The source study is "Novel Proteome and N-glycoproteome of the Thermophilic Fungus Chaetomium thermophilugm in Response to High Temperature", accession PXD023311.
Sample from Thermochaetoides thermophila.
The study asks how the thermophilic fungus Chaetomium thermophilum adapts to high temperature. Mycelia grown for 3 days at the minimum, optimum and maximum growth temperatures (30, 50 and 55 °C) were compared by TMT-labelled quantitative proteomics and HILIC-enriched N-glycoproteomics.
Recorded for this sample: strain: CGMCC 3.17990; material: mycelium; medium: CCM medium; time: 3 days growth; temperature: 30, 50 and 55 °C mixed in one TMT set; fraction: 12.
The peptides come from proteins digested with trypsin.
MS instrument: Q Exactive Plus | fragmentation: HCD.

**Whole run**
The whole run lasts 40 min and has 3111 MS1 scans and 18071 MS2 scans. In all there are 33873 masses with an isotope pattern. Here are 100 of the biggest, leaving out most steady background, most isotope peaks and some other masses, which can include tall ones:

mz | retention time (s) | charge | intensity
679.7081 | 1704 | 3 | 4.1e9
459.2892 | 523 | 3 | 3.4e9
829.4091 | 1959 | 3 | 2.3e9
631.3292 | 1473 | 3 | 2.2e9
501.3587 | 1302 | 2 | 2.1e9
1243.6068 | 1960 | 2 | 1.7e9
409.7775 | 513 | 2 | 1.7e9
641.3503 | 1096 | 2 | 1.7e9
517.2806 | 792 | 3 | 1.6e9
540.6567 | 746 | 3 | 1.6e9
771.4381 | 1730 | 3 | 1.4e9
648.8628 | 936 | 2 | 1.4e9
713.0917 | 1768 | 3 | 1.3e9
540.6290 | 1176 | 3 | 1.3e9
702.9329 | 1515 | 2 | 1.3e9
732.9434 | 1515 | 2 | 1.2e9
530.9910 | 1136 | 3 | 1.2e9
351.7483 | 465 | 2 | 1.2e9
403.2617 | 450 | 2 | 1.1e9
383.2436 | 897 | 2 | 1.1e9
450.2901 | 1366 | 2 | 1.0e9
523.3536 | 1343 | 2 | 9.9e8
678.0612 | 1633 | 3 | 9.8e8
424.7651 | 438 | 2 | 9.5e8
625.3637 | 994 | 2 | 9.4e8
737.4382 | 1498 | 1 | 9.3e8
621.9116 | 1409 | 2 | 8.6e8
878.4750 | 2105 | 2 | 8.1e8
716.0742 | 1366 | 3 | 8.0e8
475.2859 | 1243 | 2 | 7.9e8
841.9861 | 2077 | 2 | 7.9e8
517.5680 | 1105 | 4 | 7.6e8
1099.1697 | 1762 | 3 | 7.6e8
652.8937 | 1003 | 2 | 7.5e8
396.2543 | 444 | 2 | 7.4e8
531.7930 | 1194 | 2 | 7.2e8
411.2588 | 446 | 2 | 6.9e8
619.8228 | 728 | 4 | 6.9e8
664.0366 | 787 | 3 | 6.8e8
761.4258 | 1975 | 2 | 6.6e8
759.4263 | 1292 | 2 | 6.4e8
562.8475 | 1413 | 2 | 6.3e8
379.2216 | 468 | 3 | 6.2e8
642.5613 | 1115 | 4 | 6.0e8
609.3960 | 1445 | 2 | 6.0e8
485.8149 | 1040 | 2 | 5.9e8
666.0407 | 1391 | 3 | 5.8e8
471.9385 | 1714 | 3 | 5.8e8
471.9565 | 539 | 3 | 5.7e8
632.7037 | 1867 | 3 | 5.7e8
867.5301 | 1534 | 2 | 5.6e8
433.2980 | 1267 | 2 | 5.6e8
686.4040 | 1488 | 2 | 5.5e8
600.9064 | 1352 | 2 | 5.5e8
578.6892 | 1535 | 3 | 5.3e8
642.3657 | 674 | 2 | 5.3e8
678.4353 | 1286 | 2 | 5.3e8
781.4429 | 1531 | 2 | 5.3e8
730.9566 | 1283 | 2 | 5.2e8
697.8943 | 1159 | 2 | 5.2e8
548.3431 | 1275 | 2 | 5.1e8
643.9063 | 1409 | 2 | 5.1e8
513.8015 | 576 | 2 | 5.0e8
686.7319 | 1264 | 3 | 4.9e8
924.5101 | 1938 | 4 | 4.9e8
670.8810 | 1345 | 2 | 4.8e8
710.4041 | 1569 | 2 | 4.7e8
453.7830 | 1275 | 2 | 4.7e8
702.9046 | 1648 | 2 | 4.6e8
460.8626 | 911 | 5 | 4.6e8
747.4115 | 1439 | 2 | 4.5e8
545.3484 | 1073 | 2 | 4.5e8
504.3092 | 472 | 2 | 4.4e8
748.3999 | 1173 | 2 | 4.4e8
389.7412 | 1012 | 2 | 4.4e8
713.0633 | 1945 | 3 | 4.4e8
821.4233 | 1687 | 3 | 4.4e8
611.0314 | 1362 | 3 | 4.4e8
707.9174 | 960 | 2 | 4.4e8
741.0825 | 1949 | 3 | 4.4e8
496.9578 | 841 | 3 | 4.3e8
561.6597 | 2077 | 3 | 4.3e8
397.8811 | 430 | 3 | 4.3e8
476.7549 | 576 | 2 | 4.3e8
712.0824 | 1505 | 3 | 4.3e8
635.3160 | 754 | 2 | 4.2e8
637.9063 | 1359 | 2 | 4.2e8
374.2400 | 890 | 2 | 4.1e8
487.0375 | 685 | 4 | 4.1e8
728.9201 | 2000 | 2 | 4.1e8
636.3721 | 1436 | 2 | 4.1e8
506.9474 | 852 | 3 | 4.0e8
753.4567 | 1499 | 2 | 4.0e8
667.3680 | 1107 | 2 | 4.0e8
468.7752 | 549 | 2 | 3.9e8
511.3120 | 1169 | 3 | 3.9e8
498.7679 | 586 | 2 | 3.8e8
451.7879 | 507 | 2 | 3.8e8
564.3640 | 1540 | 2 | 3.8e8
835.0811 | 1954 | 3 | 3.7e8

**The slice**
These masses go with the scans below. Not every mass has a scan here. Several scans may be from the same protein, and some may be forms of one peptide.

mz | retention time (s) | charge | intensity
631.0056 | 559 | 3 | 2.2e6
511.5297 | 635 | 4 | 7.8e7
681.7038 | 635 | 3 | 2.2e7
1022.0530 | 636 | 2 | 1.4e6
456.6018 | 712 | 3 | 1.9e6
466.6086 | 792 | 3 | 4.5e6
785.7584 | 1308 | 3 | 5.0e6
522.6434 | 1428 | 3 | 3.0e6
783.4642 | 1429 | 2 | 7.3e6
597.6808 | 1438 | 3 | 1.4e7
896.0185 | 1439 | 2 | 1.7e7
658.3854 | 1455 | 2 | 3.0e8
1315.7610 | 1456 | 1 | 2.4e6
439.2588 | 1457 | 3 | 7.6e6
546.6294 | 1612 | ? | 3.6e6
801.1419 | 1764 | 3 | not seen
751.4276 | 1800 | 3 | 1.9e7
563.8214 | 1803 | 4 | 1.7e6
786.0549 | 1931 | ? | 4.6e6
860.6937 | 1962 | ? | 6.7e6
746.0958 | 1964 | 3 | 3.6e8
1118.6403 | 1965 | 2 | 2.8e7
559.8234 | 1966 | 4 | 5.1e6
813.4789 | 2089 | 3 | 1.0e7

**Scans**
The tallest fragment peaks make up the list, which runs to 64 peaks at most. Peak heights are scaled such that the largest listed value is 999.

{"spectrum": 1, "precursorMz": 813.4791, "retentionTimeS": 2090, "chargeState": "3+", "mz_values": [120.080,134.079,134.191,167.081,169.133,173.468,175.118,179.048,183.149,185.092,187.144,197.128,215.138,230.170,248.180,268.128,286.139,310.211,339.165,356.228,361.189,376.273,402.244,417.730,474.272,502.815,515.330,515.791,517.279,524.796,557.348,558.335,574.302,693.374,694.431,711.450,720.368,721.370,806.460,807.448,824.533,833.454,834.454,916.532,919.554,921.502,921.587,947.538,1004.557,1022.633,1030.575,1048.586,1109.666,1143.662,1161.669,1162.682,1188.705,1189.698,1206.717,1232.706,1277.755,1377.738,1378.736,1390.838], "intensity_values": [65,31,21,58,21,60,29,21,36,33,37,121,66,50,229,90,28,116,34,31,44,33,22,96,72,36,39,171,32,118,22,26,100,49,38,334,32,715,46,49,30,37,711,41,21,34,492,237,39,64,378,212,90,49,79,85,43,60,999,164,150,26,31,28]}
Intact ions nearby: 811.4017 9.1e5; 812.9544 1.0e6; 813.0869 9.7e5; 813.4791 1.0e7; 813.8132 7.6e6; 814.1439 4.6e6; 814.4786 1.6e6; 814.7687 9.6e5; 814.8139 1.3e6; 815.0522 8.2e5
Assignments: y1 175.118, y3 402.244, y4 515.330, y6 711.450, y6++ 356.228, y7 824.533, y8 921.587, y9 1022.633, y10 1109.666, y11 1206.717, y12 1277.755, y13 1390.838, b3 517.279, b4 574.302, b5 721.370, b6 834.454, b7 947.538, b8 1048.586, b9 1161.669, b10 1232.706, y9-H2O++ 502.815, y11-H2O 1188.705, y11-NH3 1189.698, b8-H2O 1030.575, b9-H2O 1143.662, a5 693.374, a6 806.460, int PS-H2O 167.081, int PV-CO 169.133, int PS 185.092, int LT-CO 187.144, int PV 197.128, int LT 215.138, int PST-H2O 268.128, int PST 286.139, int IPV 310.211, Imm-F 120.080, intact tag 230.170, b9 13C 1162.682
Top candidate: (tmt)-TGEGFILTLAPSTPIPVLLNR
Estimated confidence: 99%
Source protein: FAD-binding FR-type domain-containing protein (CTHT_0067640, G0SGU8, Chaetomium thermophilum)

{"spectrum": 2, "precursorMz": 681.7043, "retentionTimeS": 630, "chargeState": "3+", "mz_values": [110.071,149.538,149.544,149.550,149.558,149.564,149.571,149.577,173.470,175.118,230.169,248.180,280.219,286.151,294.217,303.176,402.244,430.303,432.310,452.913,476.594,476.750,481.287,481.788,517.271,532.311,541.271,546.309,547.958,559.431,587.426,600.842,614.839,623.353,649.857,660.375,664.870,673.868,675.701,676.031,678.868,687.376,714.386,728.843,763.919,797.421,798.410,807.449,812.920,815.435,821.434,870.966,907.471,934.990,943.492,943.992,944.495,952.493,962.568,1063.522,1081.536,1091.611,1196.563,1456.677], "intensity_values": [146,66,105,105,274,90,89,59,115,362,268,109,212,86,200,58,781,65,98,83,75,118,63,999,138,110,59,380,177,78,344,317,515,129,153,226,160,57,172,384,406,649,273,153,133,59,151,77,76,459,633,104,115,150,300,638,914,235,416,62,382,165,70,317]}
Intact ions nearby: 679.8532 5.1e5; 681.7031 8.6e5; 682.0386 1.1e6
Assignments: y1 175.118, y2 303.176, y3 402.244, y4 517.271, y6 687.376, y7 815.435, y8 952.493, y8++ 476.750, y9 1081.536, y9++ 541.271, y10 1196.563, y12 1456.677, y12++ 728.843, b1 587.426, b1++ 294.217, b4 962.568, b4++ 481.788, b5 1091.611, b5++ 546.309, b6++ 614.839, b7++ 678.868, b8++ 714.386, b9++ 763.919, b10++ 821.434, b11++ 870.966, b12++ 934.990, y2-NH3 286.151, y7-H2O 797.421, y7-NH3 798.410, y9-H2O 1063.522, b10-NH3++ 812.920, a1 559.431, parent-H2O+++ 675.701, parent-NH3+++ 676.031, Imm-H 110.071, intact tag 230.169
Top candidate: (tmt)-K(tmt)PYDEHQAVDVQR
Estimated confidence: 99%
Source protein: HMG box domain-containing protein (CTHT_0009550, G0S0C7, Chaetomium thermophilum)

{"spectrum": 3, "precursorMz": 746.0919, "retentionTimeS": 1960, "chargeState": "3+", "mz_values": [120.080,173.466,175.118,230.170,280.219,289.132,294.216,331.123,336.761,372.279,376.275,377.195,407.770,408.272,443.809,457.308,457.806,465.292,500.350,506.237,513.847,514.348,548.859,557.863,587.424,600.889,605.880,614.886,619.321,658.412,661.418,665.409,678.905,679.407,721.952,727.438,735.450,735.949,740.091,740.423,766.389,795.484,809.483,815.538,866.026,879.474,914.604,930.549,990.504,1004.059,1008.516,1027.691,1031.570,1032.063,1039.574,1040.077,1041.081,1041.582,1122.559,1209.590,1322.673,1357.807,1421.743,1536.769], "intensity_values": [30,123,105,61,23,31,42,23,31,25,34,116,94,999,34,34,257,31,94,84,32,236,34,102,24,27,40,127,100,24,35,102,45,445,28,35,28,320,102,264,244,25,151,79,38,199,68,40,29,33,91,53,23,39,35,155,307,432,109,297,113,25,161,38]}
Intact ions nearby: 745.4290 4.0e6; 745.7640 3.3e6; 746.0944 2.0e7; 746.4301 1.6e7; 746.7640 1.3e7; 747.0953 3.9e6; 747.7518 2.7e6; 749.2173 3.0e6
Assignments: y1 175.118, y3 377.195, y4 506.237, y5 619.321, y6 766.389, y7 879.474, y8 1008.516, y9 1122.559, y10 1209.590, y11 1322.673, y12 1421.743, y13 1536.769, b1 587.424, b1++ 294.216, b3 815.538, b3++ 408.272, b4 914.604, b4++ 457.806, b5 1027.691, b5++ 514.348, b6++ 557.863, b7++ 614.886, b8 1357.807, b8++ 679.407, b9++ 735.949, b10++ 809.483, b11++ 866.026, b12++ 930.549, y2-NH3 289.132, y8-H2O 990.504, b6-H2O++ 548.859, b7-H2O++ 605.880, b9-NH3++ 727.438, parent-H2O+++ 740.091, parent-NH3+++ 740.423, int SNE 331.123, Imm-F 120.080, intact tag 230.170
Top candidate: (tmt)-K(tmt)LDVISNELFIEAMR
Estimated confidence: 90%
Source protein: Fructose-1,6-bisphosphatase (CTHT_0042460, G0SAJ0, Chaetomium thermophilum)

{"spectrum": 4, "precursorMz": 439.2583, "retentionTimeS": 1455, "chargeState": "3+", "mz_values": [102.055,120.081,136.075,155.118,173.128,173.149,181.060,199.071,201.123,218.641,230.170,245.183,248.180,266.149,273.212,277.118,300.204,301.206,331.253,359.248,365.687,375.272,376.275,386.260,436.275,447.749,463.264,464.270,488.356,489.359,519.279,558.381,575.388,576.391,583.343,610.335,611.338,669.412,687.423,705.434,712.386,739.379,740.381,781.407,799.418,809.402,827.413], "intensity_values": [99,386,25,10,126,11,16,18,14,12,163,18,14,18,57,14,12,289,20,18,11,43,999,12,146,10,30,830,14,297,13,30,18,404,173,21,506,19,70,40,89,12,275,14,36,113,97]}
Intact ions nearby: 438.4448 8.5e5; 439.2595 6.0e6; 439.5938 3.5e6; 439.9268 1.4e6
Assignments: y1 376.275, y2 489.359, y2++ 245.183, y3 576.391, y4 705.434, b1 301.206, b2 464.270, b3 611.338, b4 740.381, b5 827.413, y1-NH3 359.248, y3-H2O 558.381, y4-H2O 687.423, b5-H2O 809.402, a1 273.212, a2 436.275, a3 583.343, a4 712.386, a5 799.418, int SL-CO 173.128, int SL 201.123, int FE 277.118, Imm-E 102.055, Imm-F 120.081, Imm-Y 136.075, intact tag 230.170
Top candidate: (tmt)-AYFESLK(tmt)
Estimated confidence: 99%
Source protein: Fructose-1,6-bisphosphatase (CTHT_0042460, G0SAJ0, Chaetomium thermophilum)

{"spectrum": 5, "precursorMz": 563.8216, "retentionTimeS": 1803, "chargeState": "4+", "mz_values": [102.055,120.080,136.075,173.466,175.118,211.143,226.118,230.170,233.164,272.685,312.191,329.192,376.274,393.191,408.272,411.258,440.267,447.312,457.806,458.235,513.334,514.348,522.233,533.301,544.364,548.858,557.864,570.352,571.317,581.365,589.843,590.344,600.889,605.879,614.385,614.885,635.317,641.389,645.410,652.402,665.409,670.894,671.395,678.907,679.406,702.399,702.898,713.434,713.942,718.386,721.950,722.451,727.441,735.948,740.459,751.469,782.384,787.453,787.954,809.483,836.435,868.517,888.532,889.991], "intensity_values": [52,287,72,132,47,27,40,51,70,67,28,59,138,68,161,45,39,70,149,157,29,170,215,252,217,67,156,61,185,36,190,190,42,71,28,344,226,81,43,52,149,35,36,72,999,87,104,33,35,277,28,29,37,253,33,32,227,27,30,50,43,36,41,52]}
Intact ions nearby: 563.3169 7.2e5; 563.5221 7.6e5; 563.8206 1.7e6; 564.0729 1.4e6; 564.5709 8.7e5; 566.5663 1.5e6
Relative to scan 3, this peptide measures about 16.00 Da heavier. The peaks in common include that scan's b4++, b5++, b6++, b7++, b8++, b9++, b10++ and y1. Shifted by that mass: that scan's y3 to 393.191, y4 to 522.233, y5 to 635.317, y6 to 782.384.
Assignments: y1 175.118, y3 393.191, y4 522.233, y5 635.317, y6 782.384, b3++ 408.272, b4++ 457.806, b5++ 514.348, b6++ 557.864, b7++ 614.885, b8++ 679.406, b9++ 735.948, b10++ 809.483, y3-CH4SO 329.192, y4-CH4SO 458.235, y5-CH4SO 571.317, y6-CH4SO 718.386, b6-H2O++ 548.858, b7-H2O++ 605.879, b8-NH3++ 670.894, b9-NH3++ 727.441, Imm-E 102.055, Imm-F 120.080, intact tag 230.170, b8-NH3++ 13C 671.395
Top candidate: (tmt)-K(tmt)LDVISNELFIEAM(ox)R
Estimated confidence: 99%
Source protein: Fructose-1,6-bisphosphatase (CTHT_0042460, G0SAJ0, Chaetomium thermophilum)

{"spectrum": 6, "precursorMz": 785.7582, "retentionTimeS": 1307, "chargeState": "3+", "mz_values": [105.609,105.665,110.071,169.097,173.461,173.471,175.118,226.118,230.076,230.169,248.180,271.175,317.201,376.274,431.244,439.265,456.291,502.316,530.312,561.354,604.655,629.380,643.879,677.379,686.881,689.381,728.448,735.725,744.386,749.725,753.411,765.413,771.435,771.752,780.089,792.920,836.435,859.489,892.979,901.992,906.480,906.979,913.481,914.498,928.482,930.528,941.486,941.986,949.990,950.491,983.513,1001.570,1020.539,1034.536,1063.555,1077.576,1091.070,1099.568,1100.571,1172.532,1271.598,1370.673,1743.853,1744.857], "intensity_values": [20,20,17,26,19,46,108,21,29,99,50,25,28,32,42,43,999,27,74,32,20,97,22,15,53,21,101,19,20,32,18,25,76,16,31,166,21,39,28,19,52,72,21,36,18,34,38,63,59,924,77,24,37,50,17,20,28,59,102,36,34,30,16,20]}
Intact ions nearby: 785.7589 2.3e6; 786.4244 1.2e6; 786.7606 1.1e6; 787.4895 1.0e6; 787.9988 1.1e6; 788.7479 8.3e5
Assignments: y1 175.118, y4 456.291, y7 771.435, y9 983.513, y17++ 913.481, b1 317.201, b2 431.244, b3 530.312, b4 629.380, b5 728.448, b6 859.489, b7 930.528, b8 1001.570, b11++ 686.881, b13++ 792.920, b14++ 836.435, b15++ 892.979, b16++ 950.491, b18++ 1034.536, b19++ 1091.070, y2-NH3 271.175, y4-NH3 439.265, b16-H2O++ 941.486, b16-NH3++ 941.986, a3 502.316, parent-NH3+++ 780.089, int PA 169.097, intact tag 230.169
Top candidate: (tmt)-SNVVVMAATNRPN(deam)SIDPALR
Estimated confidence: 98%
Source protein: Putative cell division control protein (CTHT_0027280, G0S6Y2, Chaetomium thermophilum)

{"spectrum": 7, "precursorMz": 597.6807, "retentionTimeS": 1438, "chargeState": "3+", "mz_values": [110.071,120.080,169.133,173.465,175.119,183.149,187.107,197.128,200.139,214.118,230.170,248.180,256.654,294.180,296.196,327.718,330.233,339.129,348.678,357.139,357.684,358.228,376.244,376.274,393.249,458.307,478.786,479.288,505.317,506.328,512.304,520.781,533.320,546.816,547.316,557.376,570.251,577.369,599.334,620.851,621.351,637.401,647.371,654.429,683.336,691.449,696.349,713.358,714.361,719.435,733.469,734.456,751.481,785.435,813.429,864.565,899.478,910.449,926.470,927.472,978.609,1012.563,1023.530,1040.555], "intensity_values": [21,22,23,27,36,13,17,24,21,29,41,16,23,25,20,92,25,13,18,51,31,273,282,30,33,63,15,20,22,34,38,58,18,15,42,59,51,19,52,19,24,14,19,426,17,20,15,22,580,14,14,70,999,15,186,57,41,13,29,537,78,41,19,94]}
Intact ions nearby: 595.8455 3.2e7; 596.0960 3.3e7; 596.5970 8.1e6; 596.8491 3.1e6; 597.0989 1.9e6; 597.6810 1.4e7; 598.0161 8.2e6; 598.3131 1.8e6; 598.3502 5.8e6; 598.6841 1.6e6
Assignments: y1 175.119, y4 458.307, y5 557.376, y6 654.429, y6++ 327.718, y7 751.481, y7++ 376.244, y8 864.565, y9 978.609, b1 358.228, b3 512.304, b4 599.334, b5 714.361, b6 813.429, b7 927.472, b8 1040.555, y6-NH3 637.401, y7-NH3 734.456, b5-H2O 696.349, b7-NH3 910.449, b8-NH3 1023.530, a1 330.233, a6 785.435, a7 899.478, a8 1012.563, int PV-CO 169.133, int PV 197.128, int VN 214.118, int PPV 294.180, int PVV 296.196, int PGSD 357.139, int PPVV 393.249, int PGSDVN 570.251, int PPVVLA 577.369, intact tag 230.170
Top candidate: (tmt)-QPGSDVNLPPVVLAR
Estimated confidence: 99%
Source protein: Glutamate carboxypeptidase-like protein (CTHT_0040340, G0S9Y6, Chaetomium thermophilum)

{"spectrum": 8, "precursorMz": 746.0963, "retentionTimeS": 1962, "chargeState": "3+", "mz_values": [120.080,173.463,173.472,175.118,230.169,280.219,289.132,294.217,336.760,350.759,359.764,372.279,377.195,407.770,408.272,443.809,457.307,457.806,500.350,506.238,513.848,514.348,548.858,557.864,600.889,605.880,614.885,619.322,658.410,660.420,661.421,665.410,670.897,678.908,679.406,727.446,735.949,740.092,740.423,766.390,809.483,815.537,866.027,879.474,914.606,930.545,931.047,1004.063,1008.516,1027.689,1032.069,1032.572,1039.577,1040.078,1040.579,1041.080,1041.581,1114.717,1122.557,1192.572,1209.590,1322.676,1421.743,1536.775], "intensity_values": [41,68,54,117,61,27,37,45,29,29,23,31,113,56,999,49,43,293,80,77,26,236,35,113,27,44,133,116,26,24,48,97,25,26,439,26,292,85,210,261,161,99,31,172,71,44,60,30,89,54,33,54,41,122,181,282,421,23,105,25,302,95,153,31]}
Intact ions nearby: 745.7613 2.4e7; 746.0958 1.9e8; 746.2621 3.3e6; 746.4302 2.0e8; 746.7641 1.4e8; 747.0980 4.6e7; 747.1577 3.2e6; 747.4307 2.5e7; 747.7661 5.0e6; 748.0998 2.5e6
Same precursor as scan 3 and at about the same time. Shared peaks include scan 3's y6, y7, y8, y9, y10, y11, y12 and y13.
Assignments: y1 175.118, y3 377.195, y4 506.238, y5 619.322, y6 766.390, y7 879.474, y8 1008.516, y9 1122.557, y10 1209.590, y11 1322.676, y12 1421.743, y13 1536.775, b1++ 294.217, b2++ 350.759, b3 815.537, b3++ 408.272, b4 914.606, b4++ 457.806, b5 1027.689, b5++ 514.348, b6 1114.717, b6++ 557.864, b7++ 614.885, b8++ 679.406, b9++ 735.949, b10++ 809.483, b11++ 866.027, b12++ 930.545, y2-NH3 289.132, y10-NH3 1192.572, b6-H2O++ 548.858, b7-H2O++ 605.880, b8-NH3++ 670.897, parent-H2O+++ 740.092, parent-NH3+++ 740.423, Imm-F 120.080, intact tag 230.169, b12++ 13C 931.047
Top candidate: (tmt)-K(tmt)LDVISNELFIEAMR
Estimated confidence: 99%
Source protein: Fructose-1,6-bisphosphatase (CTHT_0042460, G0SAJ0, Chaetomium thermophilum)

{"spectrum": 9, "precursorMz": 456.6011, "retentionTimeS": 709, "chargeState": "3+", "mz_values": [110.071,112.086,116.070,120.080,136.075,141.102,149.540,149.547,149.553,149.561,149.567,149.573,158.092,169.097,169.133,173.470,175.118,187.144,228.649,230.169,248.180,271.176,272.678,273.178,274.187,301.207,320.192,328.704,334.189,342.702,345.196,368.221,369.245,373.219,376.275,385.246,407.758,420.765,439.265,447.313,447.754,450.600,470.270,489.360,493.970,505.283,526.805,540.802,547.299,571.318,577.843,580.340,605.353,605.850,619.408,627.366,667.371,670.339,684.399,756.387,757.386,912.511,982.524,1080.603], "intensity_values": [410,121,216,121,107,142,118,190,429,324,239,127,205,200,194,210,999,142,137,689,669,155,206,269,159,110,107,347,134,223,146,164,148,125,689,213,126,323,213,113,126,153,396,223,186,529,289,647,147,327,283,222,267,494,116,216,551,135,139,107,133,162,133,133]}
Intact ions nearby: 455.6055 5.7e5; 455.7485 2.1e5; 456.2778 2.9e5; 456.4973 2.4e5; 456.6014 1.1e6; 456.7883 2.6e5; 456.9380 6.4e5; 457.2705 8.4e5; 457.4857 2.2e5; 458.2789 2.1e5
Against scan 6, the neutral mass is about 987.47 Da lighter. Recurring here: scan 6's y1. Shifted by that mass, divided by the ion's charge: scan 6's b14++ to 342.702 (b4++ here), b18++ to 540.802 (b8++ here).
Assignments: y1 175.118, y4++ 228.649, y5 571.318, y9 982.524, b4 684.399, b4++ 342.702, b6 912.511, b7++ 505.283, b8 1080.603, b8++ 540.802, y1-NH3 158.092, y2-NH3 271.176, y4-NH3 439.265, b3-NH3 580.340, b4-NH3 667.371, b4-NH3++ 334.189, b6-H2O++ 447.754, parent-H2O+++ 450.600, Imm-R-NH3 112.086, intact tag 230.169
Top candidate: (tmt)-RPNSIDPALR
Estimated confidence: 99%
Source protein: Putative cell division control protein (CTHT_0027280, G0S6Y2, Chaetomium thermophilum)

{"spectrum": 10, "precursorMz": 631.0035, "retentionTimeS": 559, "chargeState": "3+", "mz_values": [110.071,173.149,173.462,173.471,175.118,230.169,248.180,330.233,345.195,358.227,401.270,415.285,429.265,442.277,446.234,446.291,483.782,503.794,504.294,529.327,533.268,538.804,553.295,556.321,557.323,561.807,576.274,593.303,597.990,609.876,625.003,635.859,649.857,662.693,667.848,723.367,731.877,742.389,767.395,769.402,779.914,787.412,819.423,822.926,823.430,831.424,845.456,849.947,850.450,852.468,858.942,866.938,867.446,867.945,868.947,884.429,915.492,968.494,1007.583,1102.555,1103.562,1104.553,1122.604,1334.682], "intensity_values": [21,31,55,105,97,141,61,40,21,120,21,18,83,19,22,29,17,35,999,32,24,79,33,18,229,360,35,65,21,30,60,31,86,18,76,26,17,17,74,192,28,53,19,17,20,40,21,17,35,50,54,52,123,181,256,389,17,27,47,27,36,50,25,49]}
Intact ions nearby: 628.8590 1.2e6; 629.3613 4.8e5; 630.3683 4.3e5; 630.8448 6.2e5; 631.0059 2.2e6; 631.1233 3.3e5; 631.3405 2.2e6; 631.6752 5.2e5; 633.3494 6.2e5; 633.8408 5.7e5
Assignments: y1 175.118, y5 593.303, y7 1007.583, y7++ 504.294, y8 1122.604, y8++ 561.807, y10 1334.682, y10++ 667.848, y11++ 731.877, y12++ 767.395, b1 358.227, b2 429.265, b3 557.323, b5 769.402, b6 884.429, b8++ 649.857, b10++ 779.914, b11++ 823.430, b12++ 858.942, y5-NH3 576.274, y8-NH3++ 553.295, y11-NH3++ 723.367, b12-H2O++ 849.947, a1 330.233, a2 401.270, a3 529.327, parent-H2O+++ 625.003, int GK(tmt) 415.285, int PDN(deam)GK(tmt) 742.389, intact tag 230.169
Top candidate: (tmt)-QAQPDN(deam)GK(tmt)PYSAR
Estimated confidence: 99%
Source protein: Fructose-1,6-bisphosphatase (CTHT_0042460, G0SAJ0, Chaetomium thermophilum)

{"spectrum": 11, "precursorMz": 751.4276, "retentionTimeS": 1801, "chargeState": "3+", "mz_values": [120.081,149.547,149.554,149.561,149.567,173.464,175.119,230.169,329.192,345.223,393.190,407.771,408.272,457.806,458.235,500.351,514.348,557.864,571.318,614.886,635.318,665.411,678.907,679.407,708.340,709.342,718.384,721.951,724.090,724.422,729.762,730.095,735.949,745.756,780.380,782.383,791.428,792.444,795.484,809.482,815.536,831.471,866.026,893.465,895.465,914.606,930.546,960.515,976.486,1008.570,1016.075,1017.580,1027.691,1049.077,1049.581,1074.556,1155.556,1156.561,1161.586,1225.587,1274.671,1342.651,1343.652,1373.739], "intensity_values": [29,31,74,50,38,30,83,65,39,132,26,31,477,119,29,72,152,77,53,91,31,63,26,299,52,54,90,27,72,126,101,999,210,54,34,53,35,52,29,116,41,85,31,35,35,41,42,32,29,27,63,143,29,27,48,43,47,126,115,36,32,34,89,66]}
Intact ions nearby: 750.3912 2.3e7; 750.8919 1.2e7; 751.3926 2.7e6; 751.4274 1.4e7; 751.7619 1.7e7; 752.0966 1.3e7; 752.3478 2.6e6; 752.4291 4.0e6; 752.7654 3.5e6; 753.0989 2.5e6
The same neutral mass as scan 5, in a different charge state and at about the same time. Shared peaks include scan 5's b7++, b8++, b9++, b10++, y1, y3, y5 and y6.
Assignments: y1 175.119, y3 393.190, y5 635.318, y6 782.383, y7 895.465, y10 1225.587, b3 815.536, b3++ 408.272, b4 914.606, b4++ 457.806, b5 1027.691, b5++ 514.348, b6++ 557.864, b7++ 614.886, b8++ 679.407, b9++ 735.949, b10++ 809.482, b11++ 866.026, b12++ 930.546, y3-CH4SO 329.192, y4-CH4SO 458.235, y5-CH4SO 571.318, y6-CH4SO 718.384, y7-CH4SO 831.471, y8-CH4SO 960.515, y9-CH4SO 1074.556, y10-CH4SO 1161.586, y11-CH4SO 1274.671, y12-CH4SO 1373.739, parent-CH4SO+++ 730.095, parent-NH3+++ 745.756, Imm-F 120.081, intact tag 230.169
Top candidate: (tmt)-K(tmt)LDVISNELFIEAM(ox)R
Estimated confidence: 99%
Source protein: Fructose-1,6-bisphosphatase (CTHT_0042460, G0SAJ0, Chaetomium thermophilum)

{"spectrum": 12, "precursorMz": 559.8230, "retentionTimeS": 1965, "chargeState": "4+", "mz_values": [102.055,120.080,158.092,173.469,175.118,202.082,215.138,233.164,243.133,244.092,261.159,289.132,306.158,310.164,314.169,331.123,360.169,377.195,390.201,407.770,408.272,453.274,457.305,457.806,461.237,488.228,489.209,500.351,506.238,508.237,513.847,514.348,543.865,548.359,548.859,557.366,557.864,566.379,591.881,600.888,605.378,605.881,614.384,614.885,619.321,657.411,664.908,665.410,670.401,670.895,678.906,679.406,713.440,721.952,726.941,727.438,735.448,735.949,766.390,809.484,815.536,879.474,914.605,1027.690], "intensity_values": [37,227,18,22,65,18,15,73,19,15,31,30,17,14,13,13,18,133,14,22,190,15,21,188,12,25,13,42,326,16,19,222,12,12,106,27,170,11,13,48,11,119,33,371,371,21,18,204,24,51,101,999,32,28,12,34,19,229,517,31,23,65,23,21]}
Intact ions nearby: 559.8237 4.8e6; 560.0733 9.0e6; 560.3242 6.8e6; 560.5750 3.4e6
Same neutral mass as scan 8, at another charge and at about the same time. Recurring here: that scan's b9++, b10++, y1, y3, y4, y5, y6 and y7.
Assignments: y1 175.118, y2 306.158, y3 377.195, y4 506.238, y5 619.321, y5++ 310.164, y6 766.390, y7 879.474, b3 815.536, b3++ 408.272, b4 914.605, b4++ 457.806, b5 1027.690, b5++ 514.348, b6++ 557.864, b7++ 614.885, b8++ 679.406, b9++ 735.949, b10++ 809.484, y1-NH3 158.092, y2-NH3 289.132, y3-NH3 360.169, y4-H2O 488.228, y4-NH3 489.209, b6-H2O++ 548.859, b7-H2O++ 605.881, b8-H2O++ 670.401, b8-NH3++ 670.895, b9-H2O++ 726.941, b9-NH3++ 727.438, int SN 202.082, int EL-CO 215.138, int LF-CO 233.164, int EL 243.133, int NE 244.092, int LF 261.159, int IEA 314.169, int SNE 331.123, int ELF 390.201, int FIEA 461.237, Imm-E 102.055, Imm-F 120.080
Top candidate: (tmt)-K(tmt)LDVISNELFIEAMR
Estimated confidence: 99%
Source protein: Fructose-1,6-bisphosphatase (CTHT_0042460, G0SAJ0, Chaetomium thermophilum)

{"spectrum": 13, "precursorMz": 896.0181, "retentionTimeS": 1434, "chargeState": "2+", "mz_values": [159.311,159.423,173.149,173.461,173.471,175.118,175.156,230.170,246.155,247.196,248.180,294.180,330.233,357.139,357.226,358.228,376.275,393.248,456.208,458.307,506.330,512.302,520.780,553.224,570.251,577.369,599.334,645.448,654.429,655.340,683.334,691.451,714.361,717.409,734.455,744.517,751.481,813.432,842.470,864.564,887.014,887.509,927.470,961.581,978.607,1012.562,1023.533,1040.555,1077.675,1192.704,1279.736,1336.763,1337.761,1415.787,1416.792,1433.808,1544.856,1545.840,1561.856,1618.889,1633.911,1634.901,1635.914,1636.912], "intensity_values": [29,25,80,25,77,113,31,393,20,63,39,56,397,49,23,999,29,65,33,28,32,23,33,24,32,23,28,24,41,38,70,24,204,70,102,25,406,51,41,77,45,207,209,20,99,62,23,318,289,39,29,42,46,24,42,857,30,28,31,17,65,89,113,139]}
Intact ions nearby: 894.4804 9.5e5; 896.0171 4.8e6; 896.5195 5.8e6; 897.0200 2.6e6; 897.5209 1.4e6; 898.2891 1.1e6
The same neutral mass as scan 7, at another charge and at about the same time. Recurring here: scan 7's b7, b8, y1, y4, y6, y7, y8 and y9.
Assignments: y1 175.118, y2 246.155, y4 458.307, y6 654.429, y7 751.481, y8 864.564, y9 978.607, y10 1077.675, y11 1192.704, y12 1279.736, y13 1336.763, y14 1433.808, y14++ 717.409, b1 358.228, b3 512.302, b4 599.334, b5 714.361, b6 813.432, b7 927.470, b8 1040.555, y7-NH3 734.455, y9-NH3 961.581, y14-NH3 1416.792, b8-NH3 1023.533, a1 330.233, a8 1012.562, parent-H2O++ 887.014, parent-NH3++ 887.509, int PPV 294.180, int PGSD 357.139, int PPVV 393.248, int PGSDV 456.208, int PPVVL 506.330, int PGSDVN 570.251, int PPVVLA 577.369, intact tag 230.170, y13 13C 1337.761
Top candidate: (tmt)-QPGSDVNLPPVVLAR
Estimated confidence: 99%
Source protein: Glutamate carboxypeptidase-like protein (CTHT_0040340, G0S9Y6, Chaetomium thermophilum)

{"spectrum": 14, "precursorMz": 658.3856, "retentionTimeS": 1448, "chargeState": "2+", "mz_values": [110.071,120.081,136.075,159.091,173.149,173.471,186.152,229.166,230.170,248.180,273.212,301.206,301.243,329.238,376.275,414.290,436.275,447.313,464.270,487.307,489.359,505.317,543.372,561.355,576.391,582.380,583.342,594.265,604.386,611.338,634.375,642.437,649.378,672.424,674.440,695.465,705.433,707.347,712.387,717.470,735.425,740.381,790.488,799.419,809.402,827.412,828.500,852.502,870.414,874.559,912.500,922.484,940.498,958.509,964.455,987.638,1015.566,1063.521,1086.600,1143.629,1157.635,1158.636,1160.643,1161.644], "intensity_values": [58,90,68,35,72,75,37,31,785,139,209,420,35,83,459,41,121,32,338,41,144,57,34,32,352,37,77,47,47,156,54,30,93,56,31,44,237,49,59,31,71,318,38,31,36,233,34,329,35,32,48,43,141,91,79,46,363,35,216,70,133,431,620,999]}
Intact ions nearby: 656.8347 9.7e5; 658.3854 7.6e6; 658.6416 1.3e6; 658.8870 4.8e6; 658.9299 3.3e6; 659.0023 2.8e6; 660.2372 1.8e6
The same neutral mass as scan 4, in a different charge state and at about the same time. Shared peaks include scan 4's b2, b3, b4, b5, y1, y2, y3 and y4.
Assignments: y1 376.275, y2 489.359, y3 576.391, y4 705.433, y5 852.502, y6 1015.566, b1 301.206, b2 464.270, b3 611.338, b4 740.381, b5 827.412, b6 940.498, b5-H2O 809.402, b6-H2O 922.484, a1 273.212, a2 436.275, a3 583.342, a4 712.387, a5 799.419, a6 912.500, parent-H2O++ 649.378, Imm-F 120.081, Imm-Y 136.075, intact tag 230.170
Top candidate: (tmt)-AYFESLK(tmt)
Estimated confidence: 99%
Source protein: Fructose-1,6-bisphosphatase (CTHT_0042460, G0SAJ0, Chaetomium thermophilum)

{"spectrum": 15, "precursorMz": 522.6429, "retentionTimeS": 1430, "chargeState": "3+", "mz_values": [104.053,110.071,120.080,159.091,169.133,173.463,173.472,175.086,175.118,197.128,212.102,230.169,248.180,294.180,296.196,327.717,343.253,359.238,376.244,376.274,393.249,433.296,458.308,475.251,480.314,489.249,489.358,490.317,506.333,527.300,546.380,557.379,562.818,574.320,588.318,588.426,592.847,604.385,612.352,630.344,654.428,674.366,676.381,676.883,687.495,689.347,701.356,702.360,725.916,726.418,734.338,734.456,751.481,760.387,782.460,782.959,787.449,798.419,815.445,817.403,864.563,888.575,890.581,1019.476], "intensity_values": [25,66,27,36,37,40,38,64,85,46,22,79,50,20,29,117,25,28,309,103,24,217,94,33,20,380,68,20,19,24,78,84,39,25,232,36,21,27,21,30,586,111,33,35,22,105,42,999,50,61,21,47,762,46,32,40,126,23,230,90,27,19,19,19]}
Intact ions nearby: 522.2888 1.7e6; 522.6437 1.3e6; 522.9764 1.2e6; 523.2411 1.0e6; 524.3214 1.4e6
Against scan 7, this peptide measures about 225.11 Da lighter. Recurring here: scan 7's y1, y4, y5, y6, y6++, y7, y7++ and y8. Shifted by that mass: scan 7's b5 to 489.249 (b3 here), b6 to 588.318 (b4 here), b7 to 702.360 (b5 here), b8 to 815.445 (b6 here).
Assignments: y1 175.118, y3 359.238, y4 458.308, y5 557.379, y6 654.428, y6++ 327.717, y7 751.481, y7++ 376.244, y8 864.563, b3 489.249, b4 588.318, b5 702.360, b6 815.445, y7-NH3 734.456, b6-NH3 798.419, a5 674.366, a6 787.449, int PV-CO 169.133, int PV 197.128, int PPV 294.180, int PVV 296.196, int PPVV 393.249, int PVVLA 480.314, int PPVVL 506.333, intact tag 230.169
Top candidate: (tmt)-GSDVNLPPVVLAR
Estimated confidence: 99%
Source protein: Glutamate carboxypeptidase-like protein (CTHT_0040340, G0S9Y6, Chaetomium thermophilum)

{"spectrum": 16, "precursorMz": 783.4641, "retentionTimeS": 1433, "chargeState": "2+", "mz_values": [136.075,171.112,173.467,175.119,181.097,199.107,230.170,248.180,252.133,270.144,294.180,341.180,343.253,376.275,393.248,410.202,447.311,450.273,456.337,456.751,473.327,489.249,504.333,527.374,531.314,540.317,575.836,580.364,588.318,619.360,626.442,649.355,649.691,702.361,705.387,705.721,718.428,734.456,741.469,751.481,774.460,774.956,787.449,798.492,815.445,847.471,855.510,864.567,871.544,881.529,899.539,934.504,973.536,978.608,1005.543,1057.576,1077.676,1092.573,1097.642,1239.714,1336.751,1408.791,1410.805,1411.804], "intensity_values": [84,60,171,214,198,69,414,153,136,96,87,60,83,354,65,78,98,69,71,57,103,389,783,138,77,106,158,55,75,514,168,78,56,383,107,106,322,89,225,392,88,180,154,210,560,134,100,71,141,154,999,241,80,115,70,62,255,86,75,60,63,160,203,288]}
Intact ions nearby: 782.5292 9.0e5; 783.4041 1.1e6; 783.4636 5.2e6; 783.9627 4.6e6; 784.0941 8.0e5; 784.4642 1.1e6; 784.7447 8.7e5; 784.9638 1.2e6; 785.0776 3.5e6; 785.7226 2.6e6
Same neutral mass as scan 15, in a different charge state and at about the same time. The peaks in common include that scan's b3, b4, b5, b6, y1, y7 and y8.
Assignments: y1 175.119, y7 751.481, y8 864.567, y9 978.608, y10 1077.676, b3 489.249, b4 588.318, b5 702.361, b6 815.445, y7-NH3 734.456, a6 787.449, parent-H2O++ 774.460, parent-NH3++ 774.956, int PPV 294.180, int PPVV 393.248, intact tag 230.170
Top candidate: (tmt)-GSDVNLPPVVLAR
Estimated confidence: 80%
Lower-ranked matches: none of these, 20%
Source protein: Glutamate carboxypeptidase-like protein (CTHT_0040340, G0S9Y6, Chaetomium thermophilum), if the peptide is right

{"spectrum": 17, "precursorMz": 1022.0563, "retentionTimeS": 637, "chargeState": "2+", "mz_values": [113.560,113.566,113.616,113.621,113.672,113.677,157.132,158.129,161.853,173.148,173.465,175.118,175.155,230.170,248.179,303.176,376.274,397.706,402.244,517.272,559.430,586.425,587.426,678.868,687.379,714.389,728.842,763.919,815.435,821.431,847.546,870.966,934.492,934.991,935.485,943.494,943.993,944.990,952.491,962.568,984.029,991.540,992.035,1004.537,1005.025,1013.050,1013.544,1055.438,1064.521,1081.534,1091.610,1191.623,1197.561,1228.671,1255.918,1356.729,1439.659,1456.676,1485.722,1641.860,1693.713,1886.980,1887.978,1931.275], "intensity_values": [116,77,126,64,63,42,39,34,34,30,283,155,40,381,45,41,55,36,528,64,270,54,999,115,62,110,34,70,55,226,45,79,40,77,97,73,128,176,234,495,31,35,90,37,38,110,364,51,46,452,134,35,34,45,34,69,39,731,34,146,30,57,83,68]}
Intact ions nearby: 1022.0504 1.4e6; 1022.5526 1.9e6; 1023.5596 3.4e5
The same neutral mass as scan 2, at another charge and at about the same time. Shared peaks include that scan's y3, y4, y6, y7, y8, y9, y12 and y12++.
Assignments: y1 175.118, y2 303.176, y3 402.244, y4 517.272, y6 687.379, y7 815.435, y8 952.491, y9 1081.534, y12 1456.676, y12++ 728.842, b1 587.426, b3 847.546, b4 962.568, b5 1091.610, b6 1228.671, b7 1356.729, b7++ 678.868, b8++ 714.389, b9++ 763.919, b10 1641.860, b10++ 821.431, b11++ 870.966, b12++ 934.991, y12-NH3 1439.659, a1 559.430, parent-H2O++ 1013.050, parent-NH3++ 1013.544, intact tag 230.170, b12++ 13C 935.485
Top candidate: (tmt)-K(tmt)PYDEHQAVDVQR
Estimated confidence: 99%
Source protein: HMG box domain-containing protein (CTHT_0009550, G0S0C7, Chaetomium thermophilum)

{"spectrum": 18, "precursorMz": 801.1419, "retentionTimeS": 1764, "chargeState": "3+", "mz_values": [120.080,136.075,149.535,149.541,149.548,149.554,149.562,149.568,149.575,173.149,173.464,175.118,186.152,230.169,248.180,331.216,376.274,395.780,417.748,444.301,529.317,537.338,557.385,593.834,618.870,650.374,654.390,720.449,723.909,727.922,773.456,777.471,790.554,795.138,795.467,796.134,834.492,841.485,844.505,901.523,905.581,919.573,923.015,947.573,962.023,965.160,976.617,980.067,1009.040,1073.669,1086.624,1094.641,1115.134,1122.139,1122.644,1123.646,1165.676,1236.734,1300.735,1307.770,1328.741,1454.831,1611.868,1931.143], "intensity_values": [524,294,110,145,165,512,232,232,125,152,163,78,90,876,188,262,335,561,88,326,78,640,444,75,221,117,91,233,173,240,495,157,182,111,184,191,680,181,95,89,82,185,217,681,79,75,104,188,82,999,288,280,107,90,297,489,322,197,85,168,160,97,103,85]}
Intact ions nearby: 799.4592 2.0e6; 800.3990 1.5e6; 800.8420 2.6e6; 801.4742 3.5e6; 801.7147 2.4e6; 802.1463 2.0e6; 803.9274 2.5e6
Assignments: y1 376.274, y3 905.581, y4 976.617, y5 1073.669, y5++ 537.338, y6 1236.734, y6++ 618.870, y7 1307.770, y7++ 654.390, y8 1454.831, y8++ 727.922, y11++ 841.485, y12++ 923.015, b1 331.216, b2 444.301, b3 557.385, b4 720.449, b5 777.471, b6 834.492, b7 947.573, b8 1094.641, b9 1165.676, b10 1328.741, a7 919.573, parent-H2O+++ 795.138, parent-NH3+++ 795.467, Imm-F 120.080, Imm-Y 136.075, intact tag 230.169
Top candidate: (tmt)-TLLYGGIFAYPAD(cam)K(tmt)K(tmt)
Estimated confidence: 90%
Source protein: Fructose-1,6-bisphosphatase (CTHT_0042460, G0SAJ0, Chaetomium thermophilum)

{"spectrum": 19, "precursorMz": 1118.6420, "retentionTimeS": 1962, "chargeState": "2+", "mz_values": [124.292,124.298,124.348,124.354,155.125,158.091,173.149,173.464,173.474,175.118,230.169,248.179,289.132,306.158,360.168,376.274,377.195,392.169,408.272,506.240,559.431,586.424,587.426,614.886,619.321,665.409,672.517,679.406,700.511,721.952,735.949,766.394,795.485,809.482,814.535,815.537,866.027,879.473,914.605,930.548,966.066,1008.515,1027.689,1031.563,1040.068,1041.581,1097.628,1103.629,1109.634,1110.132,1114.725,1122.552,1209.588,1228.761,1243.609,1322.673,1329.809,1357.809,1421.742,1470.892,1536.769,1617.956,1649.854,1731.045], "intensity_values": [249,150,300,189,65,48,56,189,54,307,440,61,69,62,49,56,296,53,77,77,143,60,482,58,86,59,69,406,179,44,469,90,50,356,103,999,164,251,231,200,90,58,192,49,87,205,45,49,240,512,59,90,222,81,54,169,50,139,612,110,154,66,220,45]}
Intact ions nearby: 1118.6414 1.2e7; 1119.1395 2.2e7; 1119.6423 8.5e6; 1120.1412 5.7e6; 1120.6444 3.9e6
Same neutral mass as scan 8, at another charge and at about the same time. Recurring here: that scan's y6, y7, y8, y9, y10, y11, y12 and y13.
Assignments: y1 175.118, y2 306.158, y3 377.195, y4 506.240, y5 619.321, y6 766.394, y7 879.473, y8 1008.515, y9 1122.552, y10 1209.588, y11 1322.673, y12 1421.742, y13 1536.769, y14 1649.854, b1 587.426, b2 700.511, b3 815.537, b4 914.605, b5 1027.689, b6 1114.725, b7 1228.761, b7++ 614.886, b8 1357.809, b8++ 679.406, b9 1470.892, b9++ 735.949, b10 1617.956, b10++ 809.482, b11 1731.045, b11++ 866.027, b12++ 930.548, b13++ 966.066, y1-NH3 158.091, y2-NH3 289.132, y3-NH3 360.168, a1 559.431, a2 672.517, a8 1329.809, parent-H2O++ 1109.634, parent-NH3++ 1110.132, intact tag 230.169
Top candidate: (tmt)-K(tmt)LDVISNELFIEAMR
Estimated confidence: 99%
Source protein: Fructose-1,6-bisphosphatase (CTHT_0042460, G0SAJ0, Chaetomium thermophilum)

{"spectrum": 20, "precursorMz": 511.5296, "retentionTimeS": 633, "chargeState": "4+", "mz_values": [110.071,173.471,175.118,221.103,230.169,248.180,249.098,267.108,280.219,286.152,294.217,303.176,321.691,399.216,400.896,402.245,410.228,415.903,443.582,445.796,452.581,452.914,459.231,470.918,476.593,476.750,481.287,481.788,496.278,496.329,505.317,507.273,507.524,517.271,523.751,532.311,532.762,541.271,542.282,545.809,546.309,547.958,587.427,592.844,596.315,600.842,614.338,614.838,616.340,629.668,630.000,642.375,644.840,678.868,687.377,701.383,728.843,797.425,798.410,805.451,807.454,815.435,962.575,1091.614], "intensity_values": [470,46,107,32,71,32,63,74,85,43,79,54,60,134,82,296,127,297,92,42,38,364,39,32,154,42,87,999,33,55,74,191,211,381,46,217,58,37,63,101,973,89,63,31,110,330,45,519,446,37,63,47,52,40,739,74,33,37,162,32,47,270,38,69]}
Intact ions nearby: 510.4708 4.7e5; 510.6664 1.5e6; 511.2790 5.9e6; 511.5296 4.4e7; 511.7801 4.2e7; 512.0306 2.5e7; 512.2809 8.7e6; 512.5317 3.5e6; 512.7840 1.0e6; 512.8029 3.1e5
The same neutral mass as scan 2, in a different charge state and at about the same time. Shared peaks include that scan's y2, y3, y4, y6, y7, y8++, y9++ and y12++.
Assignments: y1 175.118, y2 303.176, y3 402.245, y4 517.271, y5 616.340, y6 687.377, y7 815.435, y8++ 476.750, y9++ 541.271, y12++ 728.843, b1 587.427, b1++ 294.217, b4 962.575, b4++ 481.788, b5 1091.614, b5++ 546.309, b6++ 614.838, b6+++ 410.228, b7++ 678.868, b7+++ 452.914, b8+++ 476.593, b10+++ 547.958, y2-NH3 286.152, y7-H2O 797.425, y7-NH3 798.410, y7-H2O++ 399.216, y9-NH3++ 532.762, parent-NH3++++ 507.273, int EH-H2O 249.098, int EH 267.108, Imm-H 110.071, intact tag 230.169, parent-NH3++++ 13C 507.524
Top candidate: (tmt)-K(tmt)PYDEHQAVDVQR
Estimated confidence: 99%
Source protein: HMG box domain-containing protein (CTHT_0009550, G0S0C7, Chaetomium thermophilum)

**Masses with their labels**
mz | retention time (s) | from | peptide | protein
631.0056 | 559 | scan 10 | (tmt)-QAQPDN(deam)GK(tmt)PYSAR | Fructose-1,6-bisphosphatase (G0SAJ0)
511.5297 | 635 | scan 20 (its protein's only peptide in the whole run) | (tmt)-K(tmt)PYDEHQAVDVQR | HMG box domain-containing protein (G0S0C7) (rests on one peptide)
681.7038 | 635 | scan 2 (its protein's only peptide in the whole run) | (tmt)-K(tmt)PYDEHQAVDVQR | HMG box domain-containing protein (G0S0C7) (rests on one peptide)
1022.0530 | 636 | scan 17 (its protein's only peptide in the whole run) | (tmt)-K(tmt)PYDEHQAVDVQR | HMG box domain-containing protein (G0S0C7) (rests on one peptide)
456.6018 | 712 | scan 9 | (tmt)-RPNSIDPALR | Putative cell division control protein (G0S6Y2)
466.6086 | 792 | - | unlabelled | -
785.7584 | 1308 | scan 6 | (tmt)-SNVVVMAATNRPN(deam)SIDPALR | Putative cell division control protein (G0S6Y2)
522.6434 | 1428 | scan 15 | (tmt)-GSDVNLPPVVLAR | Glutamate carboxypeptidase-like protein (G0S9Y6)
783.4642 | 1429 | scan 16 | (tmt)-GSDVNLPPVVLAR (uncertain) | Glutamate carboxypeptidase-like protein (G0S9Y6), if the peptide is right
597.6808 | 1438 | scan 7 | (tmt)-QPGSDVNLPPVVLAR | Glutamate carboxypeptidase-like protein (G0S9Y6)
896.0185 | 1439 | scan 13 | (tmt)-QPGSDVNLPPVVLAR | Glutamate carboxypeptidase-like protein (G0S9Y6)
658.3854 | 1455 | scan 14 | (tmt)-AYFESLK(tmt) | Fructose-1,6-bisphosphatase (G0SAJ0)
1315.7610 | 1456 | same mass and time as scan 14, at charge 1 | (tmt)-AYFESLK(tmt) | Fructose-1,6-bisphosphatase (G0SAJ0)
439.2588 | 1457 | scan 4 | (tmt)-AYFESLK(tmt) | Fructose-1,6-bisphosphatase (G0SAJ0)
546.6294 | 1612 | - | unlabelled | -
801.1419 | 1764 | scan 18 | (tmt)-TLLYGGIFAYPAD(cam)K(tmt)K(tmt) | Fructose-1,6-bisphosphatase (G0SAJ0)
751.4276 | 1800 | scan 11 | (tmt)-K(tmt)LDVISNELFIEAM(ox)R | Fructose-1,6-bisphosphatase (G0SAJ0)
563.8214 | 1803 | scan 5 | (tmt)-K(tmt)LDVISNELFIEAM(ox)R | Fructose-1,6-bisphosphatase (G0SAJ0)
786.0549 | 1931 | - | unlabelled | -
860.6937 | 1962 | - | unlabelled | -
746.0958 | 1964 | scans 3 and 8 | (tmt)-K(tmt)LDVISNELFIEAMR | Fructose-1,6-bisphosphatase (G0SAJ0)
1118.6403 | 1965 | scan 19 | (tmt)-K(tmt)LDVISNELFIEAMR | Fructose-1,6-bisphosphatase (G0SAJ0)
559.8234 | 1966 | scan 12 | (tmt)-K(tmt)LDVISNELFIEAMR | Fructose-1,6-bisphosphatase (G0SAJ0)
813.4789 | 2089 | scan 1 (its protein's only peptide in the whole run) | (tmt)-TGEGFILTLAPSTPIPVLLNR | FAD-binding FR-type domain-containing protein (G0SGU8) (rests on one peptide)

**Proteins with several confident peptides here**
- Scans 3, 4, 5, 8, 10, 11, 12, 14, 18 and 19: 4 peptides of Fructose-1,6-bisphosphatase (CTHT_0042460, G0SAJ0, Chaetomium thermophilum). These scans cover residues 82-96, 236-255 and 267-281 of its 354 residues.
- Scans 6 and 9: 2 peptides of Putative cell division control protein (CTHT_0027280, G0S6Y2, Chaetomium thermophilum). These scans cover residues 355-374 of its 819 residues.
- Scans 7, 13 and 15: 2 peptides of Glutamate carboxypeptidase-like protein (CTHT_0040340, G0S9Y6, Chaetomium thermophilum). These scans cover residues 153-167 of its 560 residues. Scan 16 may belong here too.